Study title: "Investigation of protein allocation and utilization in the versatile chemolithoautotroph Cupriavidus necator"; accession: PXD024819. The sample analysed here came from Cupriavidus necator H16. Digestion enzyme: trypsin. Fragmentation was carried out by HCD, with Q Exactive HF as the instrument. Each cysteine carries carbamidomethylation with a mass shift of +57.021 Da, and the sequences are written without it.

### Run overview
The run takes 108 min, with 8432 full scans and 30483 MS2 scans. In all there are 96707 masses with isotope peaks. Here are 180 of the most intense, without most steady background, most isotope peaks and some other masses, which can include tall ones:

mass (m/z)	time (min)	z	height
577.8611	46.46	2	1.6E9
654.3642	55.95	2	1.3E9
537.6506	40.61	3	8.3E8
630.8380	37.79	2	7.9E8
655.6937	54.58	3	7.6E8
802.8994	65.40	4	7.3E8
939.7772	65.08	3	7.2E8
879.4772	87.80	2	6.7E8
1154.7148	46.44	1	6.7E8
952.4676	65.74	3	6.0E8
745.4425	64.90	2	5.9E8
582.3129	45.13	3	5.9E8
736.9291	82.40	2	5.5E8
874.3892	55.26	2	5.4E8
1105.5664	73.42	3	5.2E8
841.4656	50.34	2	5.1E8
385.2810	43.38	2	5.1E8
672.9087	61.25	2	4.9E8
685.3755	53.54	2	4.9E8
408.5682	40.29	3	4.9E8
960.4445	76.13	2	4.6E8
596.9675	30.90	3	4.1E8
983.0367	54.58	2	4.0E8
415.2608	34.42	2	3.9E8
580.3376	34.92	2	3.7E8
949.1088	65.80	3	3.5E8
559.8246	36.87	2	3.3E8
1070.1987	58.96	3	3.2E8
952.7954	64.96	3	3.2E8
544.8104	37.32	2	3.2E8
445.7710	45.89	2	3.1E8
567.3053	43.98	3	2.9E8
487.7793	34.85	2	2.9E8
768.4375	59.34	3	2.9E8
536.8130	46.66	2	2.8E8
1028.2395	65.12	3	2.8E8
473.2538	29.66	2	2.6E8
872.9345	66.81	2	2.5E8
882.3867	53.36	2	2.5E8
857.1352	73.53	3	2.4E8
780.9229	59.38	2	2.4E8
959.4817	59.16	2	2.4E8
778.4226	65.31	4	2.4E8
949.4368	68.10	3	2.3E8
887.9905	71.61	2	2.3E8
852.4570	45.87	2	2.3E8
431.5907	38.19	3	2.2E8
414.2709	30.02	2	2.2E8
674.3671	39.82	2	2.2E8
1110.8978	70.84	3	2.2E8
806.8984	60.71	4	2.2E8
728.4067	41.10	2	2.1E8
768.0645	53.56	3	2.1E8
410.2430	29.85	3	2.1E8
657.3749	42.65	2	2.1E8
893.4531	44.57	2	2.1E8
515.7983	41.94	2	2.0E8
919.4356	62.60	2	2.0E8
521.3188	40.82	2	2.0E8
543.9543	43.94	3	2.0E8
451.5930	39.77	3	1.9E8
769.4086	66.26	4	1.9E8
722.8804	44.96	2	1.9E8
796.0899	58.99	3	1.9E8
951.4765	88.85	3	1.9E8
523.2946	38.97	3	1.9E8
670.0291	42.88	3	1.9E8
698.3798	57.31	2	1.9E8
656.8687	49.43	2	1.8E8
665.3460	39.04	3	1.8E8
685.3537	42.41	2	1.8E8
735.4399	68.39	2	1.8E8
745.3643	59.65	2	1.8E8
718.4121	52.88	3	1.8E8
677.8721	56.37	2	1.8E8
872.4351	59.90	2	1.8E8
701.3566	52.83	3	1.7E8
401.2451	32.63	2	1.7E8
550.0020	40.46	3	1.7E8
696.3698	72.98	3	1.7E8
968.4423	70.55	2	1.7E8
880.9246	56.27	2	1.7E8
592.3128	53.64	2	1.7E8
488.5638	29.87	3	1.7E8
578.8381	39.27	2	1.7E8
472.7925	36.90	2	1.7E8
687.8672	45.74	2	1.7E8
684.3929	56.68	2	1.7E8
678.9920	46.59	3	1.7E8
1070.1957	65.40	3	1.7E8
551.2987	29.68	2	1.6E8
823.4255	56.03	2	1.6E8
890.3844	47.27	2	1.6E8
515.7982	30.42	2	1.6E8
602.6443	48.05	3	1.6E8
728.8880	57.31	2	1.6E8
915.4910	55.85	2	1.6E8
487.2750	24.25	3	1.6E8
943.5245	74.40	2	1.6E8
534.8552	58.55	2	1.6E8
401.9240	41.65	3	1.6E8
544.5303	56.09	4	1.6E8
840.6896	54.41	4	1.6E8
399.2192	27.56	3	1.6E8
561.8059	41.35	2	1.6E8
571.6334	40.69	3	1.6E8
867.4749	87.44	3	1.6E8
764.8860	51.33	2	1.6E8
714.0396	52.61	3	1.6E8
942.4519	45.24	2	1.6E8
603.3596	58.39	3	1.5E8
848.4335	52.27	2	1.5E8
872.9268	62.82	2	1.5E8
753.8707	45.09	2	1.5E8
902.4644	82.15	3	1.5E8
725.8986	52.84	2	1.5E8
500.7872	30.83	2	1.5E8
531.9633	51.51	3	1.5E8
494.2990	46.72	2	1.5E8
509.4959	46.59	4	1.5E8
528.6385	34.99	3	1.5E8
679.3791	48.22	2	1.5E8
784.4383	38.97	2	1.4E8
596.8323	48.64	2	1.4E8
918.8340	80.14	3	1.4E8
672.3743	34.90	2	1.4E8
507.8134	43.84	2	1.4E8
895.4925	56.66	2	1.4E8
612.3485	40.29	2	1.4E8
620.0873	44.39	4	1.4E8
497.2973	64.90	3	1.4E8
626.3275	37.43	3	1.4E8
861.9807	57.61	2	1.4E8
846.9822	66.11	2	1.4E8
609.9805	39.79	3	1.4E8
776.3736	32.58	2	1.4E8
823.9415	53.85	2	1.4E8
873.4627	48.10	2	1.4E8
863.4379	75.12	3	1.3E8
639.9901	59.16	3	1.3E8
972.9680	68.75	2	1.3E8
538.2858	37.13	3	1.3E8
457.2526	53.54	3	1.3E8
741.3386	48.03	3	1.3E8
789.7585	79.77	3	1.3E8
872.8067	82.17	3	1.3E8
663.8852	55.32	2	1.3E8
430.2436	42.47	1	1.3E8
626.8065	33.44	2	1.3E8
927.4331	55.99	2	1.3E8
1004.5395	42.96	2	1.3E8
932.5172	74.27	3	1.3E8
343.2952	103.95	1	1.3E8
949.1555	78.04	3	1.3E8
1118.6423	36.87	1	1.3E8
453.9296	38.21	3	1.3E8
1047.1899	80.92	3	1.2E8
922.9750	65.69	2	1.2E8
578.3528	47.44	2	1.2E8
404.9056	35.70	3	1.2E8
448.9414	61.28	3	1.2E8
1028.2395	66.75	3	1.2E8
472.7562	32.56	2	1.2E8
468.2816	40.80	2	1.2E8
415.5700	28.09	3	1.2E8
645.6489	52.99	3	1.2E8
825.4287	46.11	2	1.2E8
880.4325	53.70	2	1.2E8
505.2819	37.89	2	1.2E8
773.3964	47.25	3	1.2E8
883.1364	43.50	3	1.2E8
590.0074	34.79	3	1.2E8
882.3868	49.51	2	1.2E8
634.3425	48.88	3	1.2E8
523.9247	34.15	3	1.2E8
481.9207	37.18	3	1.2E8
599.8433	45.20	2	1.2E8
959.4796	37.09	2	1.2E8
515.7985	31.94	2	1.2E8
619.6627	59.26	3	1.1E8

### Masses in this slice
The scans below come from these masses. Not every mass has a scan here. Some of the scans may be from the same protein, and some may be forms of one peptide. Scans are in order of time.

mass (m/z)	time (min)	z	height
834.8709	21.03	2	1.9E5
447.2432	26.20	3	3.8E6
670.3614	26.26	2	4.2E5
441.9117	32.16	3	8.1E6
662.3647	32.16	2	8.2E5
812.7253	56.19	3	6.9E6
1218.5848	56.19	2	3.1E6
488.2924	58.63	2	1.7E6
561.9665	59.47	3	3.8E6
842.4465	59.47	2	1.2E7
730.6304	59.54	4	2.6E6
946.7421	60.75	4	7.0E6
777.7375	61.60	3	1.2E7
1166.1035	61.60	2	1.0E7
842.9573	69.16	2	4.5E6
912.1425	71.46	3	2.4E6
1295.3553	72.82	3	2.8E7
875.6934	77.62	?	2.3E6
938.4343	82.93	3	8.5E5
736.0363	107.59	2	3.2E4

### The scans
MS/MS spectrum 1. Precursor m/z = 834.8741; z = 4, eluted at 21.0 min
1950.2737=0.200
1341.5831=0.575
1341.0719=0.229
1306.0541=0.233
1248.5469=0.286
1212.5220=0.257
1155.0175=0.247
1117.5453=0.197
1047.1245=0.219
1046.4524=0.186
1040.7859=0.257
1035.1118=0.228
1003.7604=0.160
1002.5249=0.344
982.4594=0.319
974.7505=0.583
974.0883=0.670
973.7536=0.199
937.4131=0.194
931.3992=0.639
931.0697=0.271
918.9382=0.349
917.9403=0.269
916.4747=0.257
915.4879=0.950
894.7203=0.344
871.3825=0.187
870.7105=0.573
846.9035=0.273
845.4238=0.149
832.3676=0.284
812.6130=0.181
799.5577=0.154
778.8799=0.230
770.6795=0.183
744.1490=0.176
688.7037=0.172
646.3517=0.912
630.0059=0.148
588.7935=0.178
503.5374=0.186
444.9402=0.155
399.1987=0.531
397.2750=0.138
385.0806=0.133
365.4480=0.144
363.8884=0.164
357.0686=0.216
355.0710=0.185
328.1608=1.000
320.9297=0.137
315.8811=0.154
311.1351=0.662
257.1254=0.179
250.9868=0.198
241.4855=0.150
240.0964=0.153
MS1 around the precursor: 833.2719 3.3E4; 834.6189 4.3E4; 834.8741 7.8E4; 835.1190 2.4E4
Annotation:
m/z 646.3517: y6
m/z 915.4879: y9
m/z 1002.5249: y10
m/z 1117.5453: y11
m/z 846.9035: y16^2
m/z 917.9403: y18^2
m/z 982.4594: y19^2
m/z 1155.0175: y22^2
m/z 1212.5220: y23^2
m/z 832.3676: y24^3
m/z 870.7105: y25^3
m/z 1341.0719: y26^2
m/z 328.1608: b3
m/z 399.1987: b4
m/z 311.1351: b3-17
m/z 257.1254: int(QQ)
m/z 1341.5831: y26^2+i
Suggested sequence: AQQAQQADADCNAEAAHATEHDSPATPVSTSR selected as M+1
How sure: 90%
Source protein: RNA pyrophosphohydrolase (rppH, Q0K6P9)

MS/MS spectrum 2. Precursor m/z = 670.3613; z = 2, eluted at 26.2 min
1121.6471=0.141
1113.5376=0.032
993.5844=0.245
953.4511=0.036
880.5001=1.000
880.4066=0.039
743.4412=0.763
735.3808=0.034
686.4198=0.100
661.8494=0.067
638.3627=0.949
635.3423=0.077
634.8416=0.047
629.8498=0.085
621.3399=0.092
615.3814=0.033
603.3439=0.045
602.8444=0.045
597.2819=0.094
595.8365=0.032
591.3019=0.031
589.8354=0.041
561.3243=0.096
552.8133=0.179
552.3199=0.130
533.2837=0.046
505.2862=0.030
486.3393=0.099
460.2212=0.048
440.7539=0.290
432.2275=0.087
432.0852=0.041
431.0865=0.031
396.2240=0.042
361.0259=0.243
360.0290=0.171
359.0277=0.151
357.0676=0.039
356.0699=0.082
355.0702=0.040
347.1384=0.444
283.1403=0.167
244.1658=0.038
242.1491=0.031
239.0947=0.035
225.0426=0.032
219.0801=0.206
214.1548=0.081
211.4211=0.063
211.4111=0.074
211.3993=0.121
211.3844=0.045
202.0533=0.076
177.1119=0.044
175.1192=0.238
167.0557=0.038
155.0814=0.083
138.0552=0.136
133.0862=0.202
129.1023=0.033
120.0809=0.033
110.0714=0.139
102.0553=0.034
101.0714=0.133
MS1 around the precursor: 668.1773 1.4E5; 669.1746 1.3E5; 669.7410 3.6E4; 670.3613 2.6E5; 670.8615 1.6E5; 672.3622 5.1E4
Annotation:
m/z 175.1192: y1
m/z 486.3393: y4
m/z 615.3814: y5
m/z 686.4198: y6
m/z 743.4412: y7
m/z 880.5001: y8
m/z 440.7539: y8^2
m/z 993.5844: y9
m/z 1121.6471: y10
m/z 561.3243: y10^2
m/z 634.8416: y11^2
m/z 219.0801: b2
m/z 347.1384: b3
m/z 460.2212: b4
m/z 597.2819: b5
m/z 953.4511: b9
m/z 552.3199: y10-18^2
m/z 552.8133: y10-17^2
m/z 602.8444: y11-64^2
m/z 155.0814: b2-64
m/z 283.1403: b3-64
m/z 396.2240: b4-64
m/z 533.2837: b5-64
m/z 432.2275: a4
m/z 638.3627: p-64^2
m/z 661.8494: p-17^2
m/z 214.1548: int(QI-28)
m/z 242.1491: int(QI)
m/z 101.0714: imm. Q
m/z 102.0553: imm. E
m/z 110.0714: imm. H
m/z 603.3439: y11-64^2+i
Suggested sequence: AM(ox)QIHGAEVLVR
How sure: 99%
Source protein: DUF1330 domain-containing protein (H16_A1187, Q0KCE3)

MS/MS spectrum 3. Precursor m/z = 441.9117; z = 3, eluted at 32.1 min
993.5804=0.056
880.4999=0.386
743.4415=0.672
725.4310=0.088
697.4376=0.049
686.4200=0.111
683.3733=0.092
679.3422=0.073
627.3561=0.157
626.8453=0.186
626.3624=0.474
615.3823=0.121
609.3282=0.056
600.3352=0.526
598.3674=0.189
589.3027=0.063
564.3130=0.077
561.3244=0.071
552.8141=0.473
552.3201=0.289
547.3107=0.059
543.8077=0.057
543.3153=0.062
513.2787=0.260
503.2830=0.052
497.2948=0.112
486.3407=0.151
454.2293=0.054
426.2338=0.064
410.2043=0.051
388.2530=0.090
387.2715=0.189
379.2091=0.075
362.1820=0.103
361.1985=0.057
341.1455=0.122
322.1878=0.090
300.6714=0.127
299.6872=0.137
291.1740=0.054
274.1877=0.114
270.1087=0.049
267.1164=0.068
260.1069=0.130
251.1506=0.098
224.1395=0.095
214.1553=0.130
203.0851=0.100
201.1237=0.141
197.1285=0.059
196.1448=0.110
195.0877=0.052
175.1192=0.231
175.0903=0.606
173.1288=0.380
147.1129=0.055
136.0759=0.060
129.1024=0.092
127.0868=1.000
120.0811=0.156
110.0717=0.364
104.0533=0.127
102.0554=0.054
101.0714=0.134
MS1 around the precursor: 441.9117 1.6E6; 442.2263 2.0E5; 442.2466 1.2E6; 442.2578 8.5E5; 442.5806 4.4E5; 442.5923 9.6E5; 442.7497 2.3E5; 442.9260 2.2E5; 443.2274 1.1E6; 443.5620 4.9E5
Relative to scan 2, the neutral mass is about 15.99 Da lighter. The peaks in common include scan 2's y1, y4, y5, y6, y7, y8, y9 and y10^2. Moved by the same mass, divided by the ion's charge: scan 2's b2 to 203.0851, y11^2 to 626.8453.
Annotation:
m/z 175.1192: y1
m/z 274.1877: y2
m/z 387.2715: y3
m/z 486.3407: y4
m/z 615.3823: y5
m/z 686.4200: y6
m/z 743.4415: y7
m/z 880.4999: y8
m/z 993.5804: y9
m/z 497.2948: y9^2
m/z 561.3244: y10^2
m/z 626.8453: y11^2
m/z 203.0851: b2
m/z 725.4310: y7-18
m/z 552.3201: y10-18^2
m/z 552.8141: y10-17^2
m/z 175.0903: a2
m/z 195.0877: int(HG)
m/z 251.1506: int(IH)
m/z 260.1069: int(MQ)
m/z 379.2091: int(QIH)
m/z 101.0714: imm. Q
m/z 102.0554: imm. E
m/z 104.0533: imm. M
m/z 110.0717: imm. H
Suggested sequence: AMQIHGAEVLVR
How sure: 99%
Source protein: DUF1330 domain-containing protein (H16_A1187, Q0KCE3)

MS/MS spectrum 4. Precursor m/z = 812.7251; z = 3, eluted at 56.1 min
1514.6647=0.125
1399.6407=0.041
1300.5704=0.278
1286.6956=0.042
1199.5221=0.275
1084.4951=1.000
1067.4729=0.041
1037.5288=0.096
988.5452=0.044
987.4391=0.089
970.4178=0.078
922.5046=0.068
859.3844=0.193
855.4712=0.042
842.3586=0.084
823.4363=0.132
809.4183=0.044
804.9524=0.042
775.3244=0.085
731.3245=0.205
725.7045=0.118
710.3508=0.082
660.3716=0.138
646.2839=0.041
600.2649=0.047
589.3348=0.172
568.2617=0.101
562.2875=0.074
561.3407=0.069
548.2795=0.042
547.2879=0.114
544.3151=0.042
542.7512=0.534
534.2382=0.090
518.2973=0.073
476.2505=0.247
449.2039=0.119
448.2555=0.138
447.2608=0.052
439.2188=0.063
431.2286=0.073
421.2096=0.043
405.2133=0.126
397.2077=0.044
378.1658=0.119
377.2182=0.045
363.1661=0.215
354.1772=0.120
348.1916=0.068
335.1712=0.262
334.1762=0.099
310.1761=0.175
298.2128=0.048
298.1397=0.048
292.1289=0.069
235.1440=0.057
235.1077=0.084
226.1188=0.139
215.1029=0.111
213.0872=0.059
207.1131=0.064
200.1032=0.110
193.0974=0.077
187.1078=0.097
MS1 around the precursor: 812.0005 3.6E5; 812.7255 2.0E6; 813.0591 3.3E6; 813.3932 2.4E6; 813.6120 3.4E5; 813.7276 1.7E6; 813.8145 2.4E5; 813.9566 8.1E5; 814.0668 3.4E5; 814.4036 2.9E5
Annotation:
m/z 310.1761: y2
m/z 439.2188: y3
m/z 568.2617: y4
m/z 731.3245: y5
m/z 859.3844: y6
m/z 987.4391: y7
m/z 1084.4951: y8
m/z 542.7512: y8^2
m/z 1199.5221: y9
m/z 600.2649: y9^2
m/z 1300.5704: y10
m/z 1399.6407: y11
m/z 1514.6647: y12
m/z 200.1032: b3
m/z 363.1661: b4
m/z 476.2505: b5
m/z 589.3348: b6
m/z 660.3716: b7
m/z 823.4363: b8
m/z 922.5046: b9
m/z 1037.5288: b10
m/z 421.2096: y3-18
m/z 842.3586: y6-17
m/z 970.4178: y7-17
m/z 1067.4729: y8-17
m/z 534.2382: y8-17^2
m/z 335.1712: a4
m/z 448.2555: a5
m/z 561.3407: a6
m/z 187.1078: int(VD-28)
m/z 207.1131: int(AY-28)
m/z 213.0872: int(DP)
m/z 215.1029: int(VD)
m/z 226.1188: int(PQ)
m/z 235.1077: int(AY)
m/z 292.1289: int(QY)
m/z 298.2128: int(IIA)
m/z 334.1762: int(GYI)
m/z 348.1916: int(IAY)
m/z 354.1772: int(PQQ)
m/z 378.1658: int(YVD)
m/z 405.2133: int(AGYI)
m/z 447.2608: int(GYII)
m/z 449.2039: int(AYVD)
m/z 646.2839: int(PQQYE)
m/z 775.3244: int(PQQYEE)
Suggested sequence: AAGYIIAYVDVTDPQQYEEYK
How sure: 99%
Source protein: DUF1330 domain-containing protein (H16_A1187, Q0KCE3)

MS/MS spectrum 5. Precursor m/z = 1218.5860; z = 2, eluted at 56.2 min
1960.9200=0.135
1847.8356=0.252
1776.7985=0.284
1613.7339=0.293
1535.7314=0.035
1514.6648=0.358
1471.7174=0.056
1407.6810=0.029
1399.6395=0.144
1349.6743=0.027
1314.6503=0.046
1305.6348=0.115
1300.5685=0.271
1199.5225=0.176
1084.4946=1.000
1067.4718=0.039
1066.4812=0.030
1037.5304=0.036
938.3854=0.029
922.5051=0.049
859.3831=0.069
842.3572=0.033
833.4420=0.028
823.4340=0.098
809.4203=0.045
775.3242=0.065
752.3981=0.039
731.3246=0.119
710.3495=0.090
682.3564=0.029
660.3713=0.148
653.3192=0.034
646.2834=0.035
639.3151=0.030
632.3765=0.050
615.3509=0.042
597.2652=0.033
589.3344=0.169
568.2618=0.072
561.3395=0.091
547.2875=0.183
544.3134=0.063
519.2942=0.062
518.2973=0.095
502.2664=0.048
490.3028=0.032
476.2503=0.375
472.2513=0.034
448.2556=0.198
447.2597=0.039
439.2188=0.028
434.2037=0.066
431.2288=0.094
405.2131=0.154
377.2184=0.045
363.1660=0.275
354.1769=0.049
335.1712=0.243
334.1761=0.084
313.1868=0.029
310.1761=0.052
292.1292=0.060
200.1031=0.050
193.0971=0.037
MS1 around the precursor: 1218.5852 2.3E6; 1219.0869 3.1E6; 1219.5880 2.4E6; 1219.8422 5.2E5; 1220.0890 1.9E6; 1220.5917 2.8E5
The same neutral mass as scan 4, at another charge and at about the same time. The peaks in common include scan 4's y4, y5, y6, y8, y9, y10, y11 and y12.
Annotation:
m/z 310.1761: y2
m/z 439.2188: y3
m/z 568.2618: y4
m/z 731.3246: y5
m/z 859.3831: y6
m/z 1084.4946: y8
m/z 1199.5225: y9
m/z 1300.5685: y10
m/z 1399.6395: y11
m/z 1514.6648: y12
m/z 1613.7339: y13
m/z 1776.7985: y14
m/z 1847.8356: y15
m/z 1960.9200: y16
m/z 200.1031: b3
m/z 363.1660: b4
m/z 476.2503: b5
m/z 589.3344: b6
m/z 660.3713: b7
m/z 823.4340: b8
m/z 922.5051: b9
m/z 1037.5304: b10
m/z 842.3572: y6-17
m/z 1066.4812: y8-18
m/z 1067.4718: y8-17
m/z 335.1712: a4
m/z 448.2556: a5
m/z 561.3395: a6
m/z 632.3765: a7
m/z 292.1292: int(QY)
m/z 334.1761: int(GYI)
m/z 354.1769: int(PQQ)
m/z 405.2131: int(AGYI)
m/z 447.2597: int(GYII)
m/z 646.2834: int(PQQYE)
m/z 775.3242: int(PQQYEE)
Suggested sequence: AAGYIIAYVDVTDPQQYEEYK
How sure: 99%
Source protein: DUF1330 domain-containing protein (H16_A1187, Q0KCE3)

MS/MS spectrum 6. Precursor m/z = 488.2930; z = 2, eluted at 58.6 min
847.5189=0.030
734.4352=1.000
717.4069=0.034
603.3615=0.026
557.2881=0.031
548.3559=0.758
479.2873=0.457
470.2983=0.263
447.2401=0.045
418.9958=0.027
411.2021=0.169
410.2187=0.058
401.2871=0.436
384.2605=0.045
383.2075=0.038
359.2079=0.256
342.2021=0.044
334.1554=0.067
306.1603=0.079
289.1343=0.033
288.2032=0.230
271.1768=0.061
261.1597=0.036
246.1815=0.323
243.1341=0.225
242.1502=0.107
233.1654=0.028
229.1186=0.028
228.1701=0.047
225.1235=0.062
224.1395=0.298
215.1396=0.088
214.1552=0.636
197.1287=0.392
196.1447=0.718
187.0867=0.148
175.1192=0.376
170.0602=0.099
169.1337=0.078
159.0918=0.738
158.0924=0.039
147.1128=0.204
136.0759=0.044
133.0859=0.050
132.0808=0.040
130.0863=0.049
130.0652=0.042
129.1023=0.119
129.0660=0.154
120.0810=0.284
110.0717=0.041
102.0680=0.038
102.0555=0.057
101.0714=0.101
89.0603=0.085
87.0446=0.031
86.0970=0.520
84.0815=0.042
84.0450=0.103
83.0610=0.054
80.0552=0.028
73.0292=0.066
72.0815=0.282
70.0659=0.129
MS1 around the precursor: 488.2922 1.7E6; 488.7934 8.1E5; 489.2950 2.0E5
Annotation:
m/z 175.1192: y1
m/z 288.2032: y2
m/z 401.2871: y3
m/z 548.3559: y4
m/z 734.4352: y5
m/z 847.5189: y6
m/z 242.1502: b2
m/z 158.0924: y1-17
m/z 271.1768: y2-17
m/z 384.2605: y3-17
m/z 717.4069: y5-17
m/z 359.2079: y5-17^2
m/z 224.1395: b2-18
m/z 225.1235: b2-17
m/z 410.2187: b3-18
m/z 411.2021: b3-17
m/z 557.2881: b4-18
m/z 101.0714: a1
m/z 214.1552: a2
m/z 479.2873: p-18^2
m/z 233.1654: int(FL-28)
m/z 261.1597: int(FL)
m/z 306.1603: int(WF-28)
m/z 334.1554: int(WF)
m/z 447.2401: int(IWF)
m/z 84.0450: imm. Q-17
m/z 86.0970: imm. L/I
m/z 120.0810: imm. F
m/z 159.0918: imm. W
Suggested sequence: QIWFLLR
How sure: 99%
Source protein: RNA pyrophosphohydrolase (rppH, Q0K6P9)

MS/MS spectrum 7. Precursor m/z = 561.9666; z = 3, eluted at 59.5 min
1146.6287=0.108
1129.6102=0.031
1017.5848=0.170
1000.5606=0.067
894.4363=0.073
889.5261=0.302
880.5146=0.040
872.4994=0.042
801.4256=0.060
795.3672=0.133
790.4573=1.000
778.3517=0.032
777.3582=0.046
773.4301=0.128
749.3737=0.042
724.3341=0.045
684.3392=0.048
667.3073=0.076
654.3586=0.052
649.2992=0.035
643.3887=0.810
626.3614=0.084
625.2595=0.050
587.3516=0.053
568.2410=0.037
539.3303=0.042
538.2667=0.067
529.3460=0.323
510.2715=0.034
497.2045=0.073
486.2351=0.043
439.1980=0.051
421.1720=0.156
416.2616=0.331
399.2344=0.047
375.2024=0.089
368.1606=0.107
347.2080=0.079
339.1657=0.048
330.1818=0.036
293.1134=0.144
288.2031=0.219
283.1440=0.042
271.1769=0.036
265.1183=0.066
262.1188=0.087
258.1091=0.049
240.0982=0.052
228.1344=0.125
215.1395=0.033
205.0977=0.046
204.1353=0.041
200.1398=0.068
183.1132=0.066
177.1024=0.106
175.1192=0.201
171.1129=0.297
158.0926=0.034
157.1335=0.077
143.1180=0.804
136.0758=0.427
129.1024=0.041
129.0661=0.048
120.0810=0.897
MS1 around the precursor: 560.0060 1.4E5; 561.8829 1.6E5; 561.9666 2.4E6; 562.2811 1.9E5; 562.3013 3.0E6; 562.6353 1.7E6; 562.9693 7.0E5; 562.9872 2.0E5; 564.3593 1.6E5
Annotation:
m/z 175.1192: y1
m/z 288.2031: y2
m/z 416.2616: y3
m/z 529.3460: y4
m/z 643.3887: y5
m/z 790.4573: y6
m/z 889.5261: y7
m/z 1017.5848: y8
m/z 1146.6287: y9
m/z 171.1129: b2
m/z 228.1344: b3
m/z 375.2024: b4
m/z 538.2667: b5
m/z 667.3073: b6
m/z 795.3672: b7
m/z 894.4363: b8
m/z 158.0926: y1-17
m/z 271.1769: y2-17
m/z 399.2344: y3-17
m/z 626.3614: y5-17
m/z 773.4301: y6-17
m/z 872.4994: y7-17
m/z 1000.5606: y8-17
m/z 1129.6102: y9-17
m/z 649.2992: b6-18
m/z 777.3582: b7-18
m/z 143.1180: a2
m/z 200.1398: a3
m/z 347.2080: a4
m/z 510.2715: a5
m/z 177.1024: int(GF-28)
m/z 205.0977: int(GF)
m/z 240.0982: int(EQ-18)
m/z 258.1091: int(EQ)
m/z 262.1188: int(FN)
m/z 265.1183: int(YE-28)
m/z 293.1134: int(YE)
m/z 368.1606: int(GFY)
m/z 421.1720: int(YEQ)
m/z 497.2045: int(GFYE)
m/z 568.2410: int(FYEQ)
m/z 120.0810: imm. F
m/z 136.0758: imm. Y
Suggested sequence: AVGFYEQVFNIQLR
How sure: 99%
Source protein: VOC family protein (E6A55_15795, A0AAE5ZFH8)

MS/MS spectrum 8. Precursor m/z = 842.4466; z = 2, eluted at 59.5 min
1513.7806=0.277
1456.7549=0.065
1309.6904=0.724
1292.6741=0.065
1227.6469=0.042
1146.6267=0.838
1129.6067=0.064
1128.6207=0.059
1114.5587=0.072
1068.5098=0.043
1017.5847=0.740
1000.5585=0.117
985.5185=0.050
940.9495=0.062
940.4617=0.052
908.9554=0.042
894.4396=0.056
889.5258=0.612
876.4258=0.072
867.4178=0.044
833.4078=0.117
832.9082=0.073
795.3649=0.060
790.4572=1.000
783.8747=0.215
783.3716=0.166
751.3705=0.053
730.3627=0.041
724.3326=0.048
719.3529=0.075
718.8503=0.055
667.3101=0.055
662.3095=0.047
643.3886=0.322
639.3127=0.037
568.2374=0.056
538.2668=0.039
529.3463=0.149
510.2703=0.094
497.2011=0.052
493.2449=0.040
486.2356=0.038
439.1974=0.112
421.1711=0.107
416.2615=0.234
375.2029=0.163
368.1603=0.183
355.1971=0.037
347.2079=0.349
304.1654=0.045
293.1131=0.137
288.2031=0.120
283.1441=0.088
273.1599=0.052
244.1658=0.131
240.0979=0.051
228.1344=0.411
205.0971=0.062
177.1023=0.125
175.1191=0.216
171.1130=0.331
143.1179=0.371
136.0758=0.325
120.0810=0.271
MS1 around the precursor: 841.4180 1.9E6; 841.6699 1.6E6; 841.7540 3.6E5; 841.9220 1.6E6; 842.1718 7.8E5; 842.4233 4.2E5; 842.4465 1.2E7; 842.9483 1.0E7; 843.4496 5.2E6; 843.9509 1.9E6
The same neutral mass as scan 7, in a different charge state and at about the same time. The peaks in common include scan 7's y2, y3, y4, y5, y6, y7, y8 and y9.
Annotation:
m/z 175.1191: y1
m/z 288.2031: y2
m/z 416.2615: y3
m/z 529.3463: y4
m/z 643.3886: y5
m/z 790.4572: y6
m/z 889.5258: y7
m/z 1017.5847: y8
m/z 1146.6267: y9
m/z 1309.6904: y10
m/z 1456.7549: y11
m/z 1513.7806: y12
m/z 171.1130: b2
m/z 228.1344: b3
m/z 375.2029: b4
m/z 538.2668: b5
m/z 667.3101: b6
m/z 795.3649: b7
m/z 894.4396: b8
m/z 1000.5585: y8-17
m/z 1128.6207: y9-18
m/z 1129.6067: y9-17
m/z 1292.6741: y10-17
m/z 876.4258: b8-18
m/z 143.1179: a2
m/z 347.2079: a4
m/z 510.2703: a5
m/z 639.3127: a6
m/z 177.1023: int(GF-28)
m/z 205.0971: int(GF)
m/z 293.1131: int(YE)
m/z 304.1654: int(VGF)
m/z 368.1603: int(GFY)
m/z 421.1711: int(YEQ)
m/z 497.2011: int(GFYE)
m/z 568.2374: int(FYEQ)
m/z 120.0810: imm. F
m/z 136.0758: imm. Y
Suggested sequence: AVGFYEQVFNIQLR
How sure: 99%
Source protein: VOC family protein (E6A55_15795, A0AAE5ZFH8)

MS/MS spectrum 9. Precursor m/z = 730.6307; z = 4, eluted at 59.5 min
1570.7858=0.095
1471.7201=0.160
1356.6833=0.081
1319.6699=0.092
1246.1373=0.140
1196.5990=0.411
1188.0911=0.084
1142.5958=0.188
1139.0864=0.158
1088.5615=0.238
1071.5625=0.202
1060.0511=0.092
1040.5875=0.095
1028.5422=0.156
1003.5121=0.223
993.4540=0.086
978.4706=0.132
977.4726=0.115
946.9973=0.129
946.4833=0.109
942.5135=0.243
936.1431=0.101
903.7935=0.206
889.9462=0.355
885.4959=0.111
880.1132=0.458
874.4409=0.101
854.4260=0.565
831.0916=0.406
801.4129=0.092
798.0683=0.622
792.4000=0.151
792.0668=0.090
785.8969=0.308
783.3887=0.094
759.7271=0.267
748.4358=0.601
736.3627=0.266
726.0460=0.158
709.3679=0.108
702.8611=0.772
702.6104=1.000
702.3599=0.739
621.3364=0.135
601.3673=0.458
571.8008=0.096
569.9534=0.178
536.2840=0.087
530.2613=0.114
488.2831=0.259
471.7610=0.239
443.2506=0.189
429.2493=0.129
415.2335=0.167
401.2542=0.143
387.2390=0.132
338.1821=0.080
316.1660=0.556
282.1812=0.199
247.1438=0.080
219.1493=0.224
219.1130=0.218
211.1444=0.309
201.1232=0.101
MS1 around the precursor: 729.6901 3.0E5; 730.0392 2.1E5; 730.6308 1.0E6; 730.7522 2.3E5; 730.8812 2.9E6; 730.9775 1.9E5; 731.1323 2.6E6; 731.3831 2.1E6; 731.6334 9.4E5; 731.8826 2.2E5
Annotation:
m/z 488.2831: y4
m/z 601.3673: y5
m/z 748.4358: y6
m/z 885.4959: y7
m/z 443.2506: y7^2
m/z 942.5135: y8
m/z 471.7610: y8^2
m/z 1071.5625: y9
m/z 536.2840: y9^2
m/z 1142.5958: y10
m/z 571.8008: y10^2
m/z 621.3364: y11^2
m/z 1356.6833: y12
m/z 1471.7201: y13
m/z 736.3627: y13^2
m/z 1570.7858: y14
m/z 785.8969: y14^2
m/z 854.4260: y15^2
m/z 569.9534: y15^3
m/z 889.9462: y16^2
m/z 946.4833: y17^2
m/z 1003.5121: y18^2
m/z 1060.0511: y19^2
m/z 1088.5615: y20^2
m/z 726.0460: y20^3
m/z 1139.0864: y21^2
m/z 759.7271: y21^3
m/z 1196.5990: y22^2
m/z 798.0683: y22^3
m/z 1246.1373: y23^2
m/z 831.0916: y23^3
m/z 1319.6699: y24^2
m/z 880.1132: y24^3
m/z 903.7935: y25^3
m/z 936.1431: y26^3
m/z 702.3599: y26^4
m/z 211.1444: b2
m/z 282.1812: b3
m/z 429.2493: b4
m/z 801.4129: b8
m/z 1028.5422: b10
m/z 1188.0911: y22-17^2
m/z 401.2542: a4
m/z 219.1130: int(AF)
m/z 219.1493: int(FV-28)
m/z 247.1438: int(FV)
m/z 316.1660: int(PAF)
m/z 415.2335: int(PAFV)
m/z 530.2613: int(PAFVD)
m/z 702.6104: y26^4+i
m/z 702.8611: y26^4+2i
Suggested sequence: IPAFVDTGLNLAHVDDVAEGHFLALER
How sure: 99%
Source protein: Flavonol reductase/cinnamoyl-CoA reductase (H16_B2168, Q0JZ74)

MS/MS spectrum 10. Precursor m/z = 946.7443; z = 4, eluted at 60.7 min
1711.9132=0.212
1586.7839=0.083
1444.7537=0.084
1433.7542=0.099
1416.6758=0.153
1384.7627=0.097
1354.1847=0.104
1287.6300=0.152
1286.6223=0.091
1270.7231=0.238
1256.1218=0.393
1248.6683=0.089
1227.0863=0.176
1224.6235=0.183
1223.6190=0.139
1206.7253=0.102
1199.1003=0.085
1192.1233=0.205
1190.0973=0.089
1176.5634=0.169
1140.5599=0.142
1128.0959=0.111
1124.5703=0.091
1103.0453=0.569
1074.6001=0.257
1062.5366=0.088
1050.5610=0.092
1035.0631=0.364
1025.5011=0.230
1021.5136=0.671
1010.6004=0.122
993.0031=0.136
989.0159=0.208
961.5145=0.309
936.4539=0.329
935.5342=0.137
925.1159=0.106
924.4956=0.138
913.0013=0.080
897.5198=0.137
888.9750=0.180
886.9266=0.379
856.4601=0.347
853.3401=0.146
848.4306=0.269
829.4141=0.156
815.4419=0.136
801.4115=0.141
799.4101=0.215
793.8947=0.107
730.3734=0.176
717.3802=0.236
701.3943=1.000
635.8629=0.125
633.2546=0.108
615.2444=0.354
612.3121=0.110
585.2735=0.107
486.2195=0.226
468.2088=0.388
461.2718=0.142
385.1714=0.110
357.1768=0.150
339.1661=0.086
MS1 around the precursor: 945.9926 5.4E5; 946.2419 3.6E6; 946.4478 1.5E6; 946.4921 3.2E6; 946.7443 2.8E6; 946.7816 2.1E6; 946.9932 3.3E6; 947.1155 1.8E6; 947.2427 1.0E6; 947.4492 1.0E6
Annotation: nothing assigned
Suggested sequence: no confident match

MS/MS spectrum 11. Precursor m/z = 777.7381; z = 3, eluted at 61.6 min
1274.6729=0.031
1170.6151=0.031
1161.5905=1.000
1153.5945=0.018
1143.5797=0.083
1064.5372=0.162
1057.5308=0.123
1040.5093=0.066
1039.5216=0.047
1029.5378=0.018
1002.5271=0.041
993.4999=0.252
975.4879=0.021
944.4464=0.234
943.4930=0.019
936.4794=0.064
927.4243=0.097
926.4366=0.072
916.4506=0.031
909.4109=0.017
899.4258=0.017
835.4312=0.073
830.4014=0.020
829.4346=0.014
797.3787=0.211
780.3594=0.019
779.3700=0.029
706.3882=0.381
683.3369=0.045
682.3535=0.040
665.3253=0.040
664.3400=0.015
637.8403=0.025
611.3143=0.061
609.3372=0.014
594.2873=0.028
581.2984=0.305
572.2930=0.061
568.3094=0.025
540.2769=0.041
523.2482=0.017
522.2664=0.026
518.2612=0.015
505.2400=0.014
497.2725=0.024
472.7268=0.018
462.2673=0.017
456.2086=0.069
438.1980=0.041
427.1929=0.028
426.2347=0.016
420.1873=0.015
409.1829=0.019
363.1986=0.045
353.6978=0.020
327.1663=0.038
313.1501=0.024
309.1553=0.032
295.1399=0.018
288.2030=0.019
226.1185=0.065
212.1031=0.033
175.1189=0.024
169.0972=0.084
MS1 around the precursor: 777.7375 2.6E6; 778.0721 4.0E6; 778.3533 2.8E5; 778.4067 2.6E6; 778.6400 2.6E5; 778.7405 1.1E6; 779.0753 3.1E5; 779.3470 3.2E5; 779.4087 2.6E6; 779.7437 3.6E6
Annotation:
m/z 175.1189: y1
m/z 363.1986: y3
m/z 462.2673: y4
m/z 609.3372: y5
m/z 706.3882: y6
m/z 353.6978: y6^2
m/z 835.4312: y7
m/z 936.4794: y8
m/z 993.4999: y9
m/z 1064.5372: y10
m/z 1161.5905: y11
m/z 581.2984: y11^2
m/z 1274.6729: y12
m/z 637.8403: y12^2
m/z 212.1031: b2
m/z 427.1929: b4
m/z 540.2769: b5
m/z 611.3143: b6
m/z 682.3535: b7
m/z 797.3787: b8
m/z 944.4464: b9
m/z 1057.5308: b10
m/z 1170.6151: b11
m/z 975.4879: y9-18
m/z 1143.5797: y11-18
m/z 572.2930: y11-18^2
m/z 409.1829: b4-18
m/z 522.2664: b5-18
m/z 523.2482: b5-17
m/z 594.2873: b6-17
m/z 664.3400: b7-18
m/z 665.3253: b7-17
m/z 779.3700: b8-18
m/z 780.3594: b8-17
m/z 926.4366: b9-18
m/z 927.4243: b9-17
m/z 1039.5216: b10-18
m/z 1040.5093: b10-17
m/z 1153.5945: b11-17
m/z 916.4506: a9
m/z 1029.5378: a10
m/z 169.0972: int(PA)
m/z 226.1185: int(PAG)
m/z 295.1399: int(PNT-18)
m/z 313.1501: int(PNT)
m/z 327.1663: int(PAGT)
m/z 426.2347: int(PNTL)
m/z 456.2086: int(PAGTE)
m/z 497.2725: int(PNTLA)
m/z 568.3094: int(PNTLAA)
Suggested sequence: NPNTLAADFIIPAGTEPFVSTR
How sure: 95%
Source protein: Sulfur oxidation protein (SoxY) (soxY, Q0K5U4)

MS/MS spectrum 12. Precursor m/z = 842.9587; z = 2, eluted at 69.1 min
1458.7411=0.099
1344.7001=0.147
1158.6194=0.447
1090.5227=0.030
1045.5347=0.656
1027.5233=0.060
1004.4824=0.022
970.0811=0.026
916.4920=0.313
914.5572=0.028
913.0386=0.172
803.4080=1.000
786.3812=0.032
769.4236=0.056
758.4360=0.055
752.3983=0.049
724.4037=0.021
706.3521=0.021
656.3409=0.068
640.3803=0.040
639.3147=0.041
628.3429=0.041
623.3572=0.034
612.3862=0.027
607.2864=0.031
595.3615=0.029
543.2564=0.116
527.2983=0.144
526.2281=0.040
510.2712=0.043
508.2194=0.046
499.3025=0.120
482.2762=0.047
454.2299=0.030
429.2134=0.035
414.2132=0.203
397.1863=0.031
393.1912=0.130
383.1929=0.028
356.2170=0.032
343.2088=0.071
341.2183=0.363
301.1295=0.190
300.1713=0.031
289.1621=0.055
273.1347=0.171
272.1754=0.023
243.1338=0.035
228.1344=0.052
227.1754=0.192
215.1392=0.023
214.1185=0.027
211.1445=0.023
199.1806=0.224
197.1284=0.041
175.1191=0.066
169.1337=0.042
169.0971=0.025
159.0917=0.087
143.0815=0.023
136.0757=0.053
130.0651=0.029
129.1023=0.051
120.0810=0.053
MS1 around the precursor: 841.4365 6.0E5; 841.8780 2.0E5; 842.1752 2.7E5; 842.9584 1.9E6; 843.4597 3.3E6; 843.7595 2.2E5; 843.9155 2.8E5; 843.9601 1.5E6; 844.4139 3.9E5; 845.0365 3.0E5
Annotation:
m/z 175.1191: y1
m/z 393.1912: y3
m/z 508.2194: y4
m/z 607.2864: y5
m/z 706.3521: y6
m/z 803.4080: y7
m/z 916.4920: y8
m/z 1045.5347: y9
m/z 1158.6194: y10
m/z 1344.7001: y11
m/z 1458.7411: y12
m/z 227.1754: b2
m/z 341.2183: b3
m/z 527.2983: b4
m/z 640.3803: b5
m/z 769.4236: b6
m/z 786.3812: y7-17
m/z 1027.5233: y9-18
m/z 510.2712: b4-17
m/z 623.3572: b5-17
m/z 752.3983: b6-17
m/z 199.1806: a2
m/z 499.3025: a4
m/z 612.3862: a5
m/z 169.1337: int(PV-28)
m/z 197.1284: int(PV)
m/z 211.1445: int(IP)
m/z 215.1392: int(LE-28)
m/z 228.1344: int(IN)
m/z 243.1338: int(LE)
m/z 272.1754: int(WL-28)
m/z 273.1347: int(NW-28)
m/z 300.1713: int(WL)
m/z 301.1295: int(NW)
m/z 356.2170: int(LEI)
m/z 414.2132: int(INW)
m/z 429.2134: int(WLE)
m/z 543.2564: int(NWLE)
m/z 159.0917: imm. W
Suggested sequence: LINWLEIPVVDMSR
How sure: 99%
Source protein: VOC family protein (E6A55_15795, A0AAE5ZFH8)

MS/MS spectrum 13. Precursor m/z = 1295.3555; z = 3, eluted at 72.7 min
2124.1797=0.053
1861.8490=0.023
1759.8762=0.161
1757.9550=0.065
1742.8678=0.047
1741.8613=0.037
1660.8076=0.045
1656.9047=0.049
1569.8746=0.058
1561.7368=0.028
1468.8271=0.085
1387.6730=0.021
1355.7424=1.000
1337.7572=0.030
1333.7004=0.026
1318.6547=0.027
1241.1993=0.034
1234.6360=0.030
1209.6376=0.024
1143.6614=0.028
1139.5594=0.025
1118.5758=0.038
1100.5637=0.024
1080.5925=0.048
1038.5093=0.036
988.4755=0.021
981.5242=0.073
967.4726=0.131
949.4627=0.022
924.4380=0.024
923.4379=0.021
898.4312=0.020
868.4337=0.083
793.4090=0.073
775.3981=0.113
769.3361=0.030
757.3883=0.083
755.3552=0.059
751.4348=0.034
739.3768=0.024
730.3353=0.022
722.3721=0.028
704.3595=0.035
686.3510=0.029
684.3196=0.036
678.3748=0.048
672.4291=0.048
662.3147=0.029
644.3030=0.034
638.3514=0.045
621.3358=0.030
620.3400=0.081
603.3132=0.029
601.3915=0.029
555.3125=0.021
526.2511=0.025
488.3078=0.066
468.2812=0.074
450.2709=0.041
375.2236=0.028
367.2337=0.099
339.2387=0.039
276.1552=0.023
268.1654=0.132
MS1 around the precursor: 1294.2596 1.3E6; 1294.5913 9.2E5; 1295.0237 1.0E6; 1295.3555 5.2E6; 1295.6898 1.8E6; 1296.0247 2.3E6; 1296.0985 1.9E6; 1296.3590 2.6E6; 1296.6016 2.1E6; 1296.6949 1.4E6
Annotation:
m/z 276.1552: y2
m/z 375.2236: y3
m/z 488.3078: y4
m/z 601.3915: y5
m/z 672.4291: y6
m/z 1143.6614: y10
m/z 1355.7424: y12
m/z 678.3748: y12^2
m/z 1468.8271: y13
m/z 1569.8746: y14
m/z 1656.9047: y15
m/z 1757.9550: y16
m/z 2124.1797: y20
m/z 722.3721: b7
m/z 793.4090: b8
m/z 1118.5758: b11
m/z 1318.6547: b13
m/z 1561.7368: b16
m/z 1660.8076: b17
m/z 1759.8762: b18
m/z 603.3132: b6-18
m/z 704.3595: b7-18
m/z 775.3981: b8-18
m/z 1100.5637: b11-18
m/z 1741.8613: b18-18
m/z 268.1654: int(PVA)
m/z 367.2337: int(AVVP)
m/z 468.2812: int(PVAVT)
m/z 526.2511: int(PDIAE)
m/z 555.3125: int(PVAVTS)
m/z 684.3196: int(PDTEQI)
m/z 1742.8678: b18-18+i
Suggested sequence: STAITFTAPDIAEN(deam)GAVVPVAVTSTIPDTEQIAILVEK selected as M+1
How sure: 90%
Source protein: Sulfur oxidation protein (SoxY) (soxY, Q0K5U4)

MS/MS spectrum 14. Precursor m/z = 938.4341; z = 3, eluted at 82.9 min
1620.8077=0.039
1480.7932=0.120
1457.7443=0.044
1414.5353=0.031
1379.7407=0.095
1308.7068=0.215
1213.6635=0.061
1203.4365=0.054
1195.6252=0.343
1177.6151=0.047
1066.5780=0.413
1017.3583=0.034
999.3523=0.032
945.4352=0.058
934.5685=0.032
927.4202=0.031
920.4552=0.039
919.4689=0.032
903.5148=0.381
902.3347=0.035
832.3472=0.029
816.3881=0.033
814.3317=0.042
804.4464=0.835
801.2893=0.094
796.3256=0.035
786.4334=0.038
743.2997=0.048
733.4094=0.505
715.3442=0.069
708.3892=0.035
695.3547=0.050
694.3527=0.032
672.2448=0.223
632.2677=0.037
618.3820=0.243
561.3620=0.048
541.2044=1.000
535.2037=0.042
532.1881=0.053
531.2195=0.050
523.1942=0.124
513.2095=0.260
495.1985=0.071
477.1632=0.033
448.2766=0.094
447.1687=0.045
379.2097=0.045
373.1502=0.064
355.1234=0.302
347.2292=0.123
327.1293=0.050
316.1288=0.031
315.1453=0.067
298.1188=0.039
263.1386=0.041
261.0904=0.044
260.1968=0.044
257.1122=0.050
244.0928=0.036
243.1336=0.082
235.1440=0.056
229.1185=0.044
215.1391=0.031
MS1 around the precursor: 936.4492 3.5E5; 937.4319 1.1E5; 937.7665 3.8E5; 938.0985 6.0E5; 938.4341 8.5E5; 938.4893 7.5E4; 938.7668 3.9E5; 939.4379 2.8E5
Annotation: nothing assigned
Suggested sequence: no reliable match

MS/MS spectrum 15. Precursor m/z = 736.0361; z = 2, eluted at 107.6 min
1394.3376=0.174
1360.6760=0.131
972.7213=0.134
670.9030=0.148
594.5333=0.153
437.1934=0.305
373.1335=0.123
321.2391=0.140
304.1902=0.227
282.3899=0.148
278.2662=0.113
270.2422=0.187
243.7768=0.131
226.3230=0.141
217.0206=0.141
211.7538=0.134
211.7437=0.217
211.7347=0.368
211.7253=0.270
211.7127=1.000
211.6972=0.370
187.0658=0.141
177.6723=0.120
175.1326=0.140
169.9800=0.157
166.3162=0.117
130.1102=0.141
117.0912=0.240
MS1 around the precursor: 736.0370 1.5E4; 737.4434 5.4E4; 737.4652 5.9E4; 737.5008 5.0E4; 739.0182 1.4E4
Annotation: nothing assigned
Suggested sequence: no confident match

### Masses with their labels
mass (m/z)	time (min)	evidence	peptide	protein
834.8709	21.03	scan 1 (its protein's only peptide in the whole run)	AQQAQQADADCNAEAAHATEHDSPATPVSTSR selected as M+1	rppH (rests on one peptide)
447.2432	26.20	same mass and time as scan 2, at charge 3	AM(ox)QIHGAEVLVR	DUF1330 domain-containing protein (Q0KCE3)
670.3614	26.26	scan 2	AM(ox)QIHGAEVLVR	DUF1330 domain-containing protein (Q0KCE3)
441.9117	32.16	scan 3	AMQIHGAEVLVR	DUF1330 domain-containing protein (Q0KCE3)
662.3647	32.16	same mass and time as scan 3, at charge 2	AMQIHGAEVLVR	DUF1330 domain-containing protein (Q0KCE3)
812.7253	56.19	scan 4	AAGYIIAYVDVTDPQQYEEYK	DUF1330 domain-containing protein (Q0KCE3)
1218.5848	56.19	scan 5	AAGYIIAYVDVTDPQQYEEYK	DUF1330 domain-containing protein (Q0KCE3)
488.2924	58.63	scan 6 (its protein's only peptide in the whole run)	QIWFLLR	rppH (rests on one peptide)
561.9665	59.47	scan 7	AVGFYEQVFNIQLR	VOC family protein (A0AAE5ZFH8)
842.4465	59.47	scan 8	AVGFYEQVFNIQLR	VOC family protein (A0AAE5ZFH8)
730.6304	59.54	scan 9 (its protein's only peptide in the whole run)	IPAFVDTGLNLAHVDDVAEGHFLALER	Flavonol reductase/cinnamoyl-CoA reductase (Q0JZ74) (rests on one peptide)
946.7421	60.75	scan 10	unlabelled	-
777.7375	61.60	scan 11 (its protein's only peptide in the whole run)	NPNTLAADFIIPAGTEPFVSTR	soxY (rests on one peptide)
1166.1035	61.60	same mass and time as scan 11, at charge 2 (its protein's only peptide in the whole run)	NPNTLAADFIIPAGTEPFVSTR	soxY (rests on one peptide)
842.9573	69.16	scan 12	LINWLEIPVVDMSR	VOC family protein (A0AAE5ZFH8)
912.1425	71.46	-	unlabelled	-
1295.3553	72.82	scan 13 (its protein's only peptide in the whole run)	STAITFTAPDIAEN(deam)GAVVPVAVTSTIPDTEQIAILVEK selected as M+1	soxY (rests on one peptide)
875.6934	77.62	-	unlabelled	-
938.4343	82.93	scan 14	unlabelled	-
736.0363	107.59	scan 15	unlabelled	-

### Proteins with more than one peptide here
- Scans 1 and 6: 2 peptides of RNA pyrophosphohydrolase (rppH, Q0K6P9). These scans cover residues 97-103 and 189-220 of its 224 residues.
- Scans 2, 3, 4 and 5: 2 peptides of DUF1330 domain-containing protein (H16_A1187, Q0KCE3). These scans cover residues 2-22 and 28-39 of its 97 residues.
- Scans 7, 8 and 12: 2 peptides of VOC family protein (E6A55_15795, A0AAE5ZFH8). These scans cover residues 21-48 of its 139 residues.
- Scans 11 and 13: 2 peptides of Sulfur oxidation protein (SoxY) (soxY, Q0K5U4). These scans cover residues 57-116 of its 151 residues.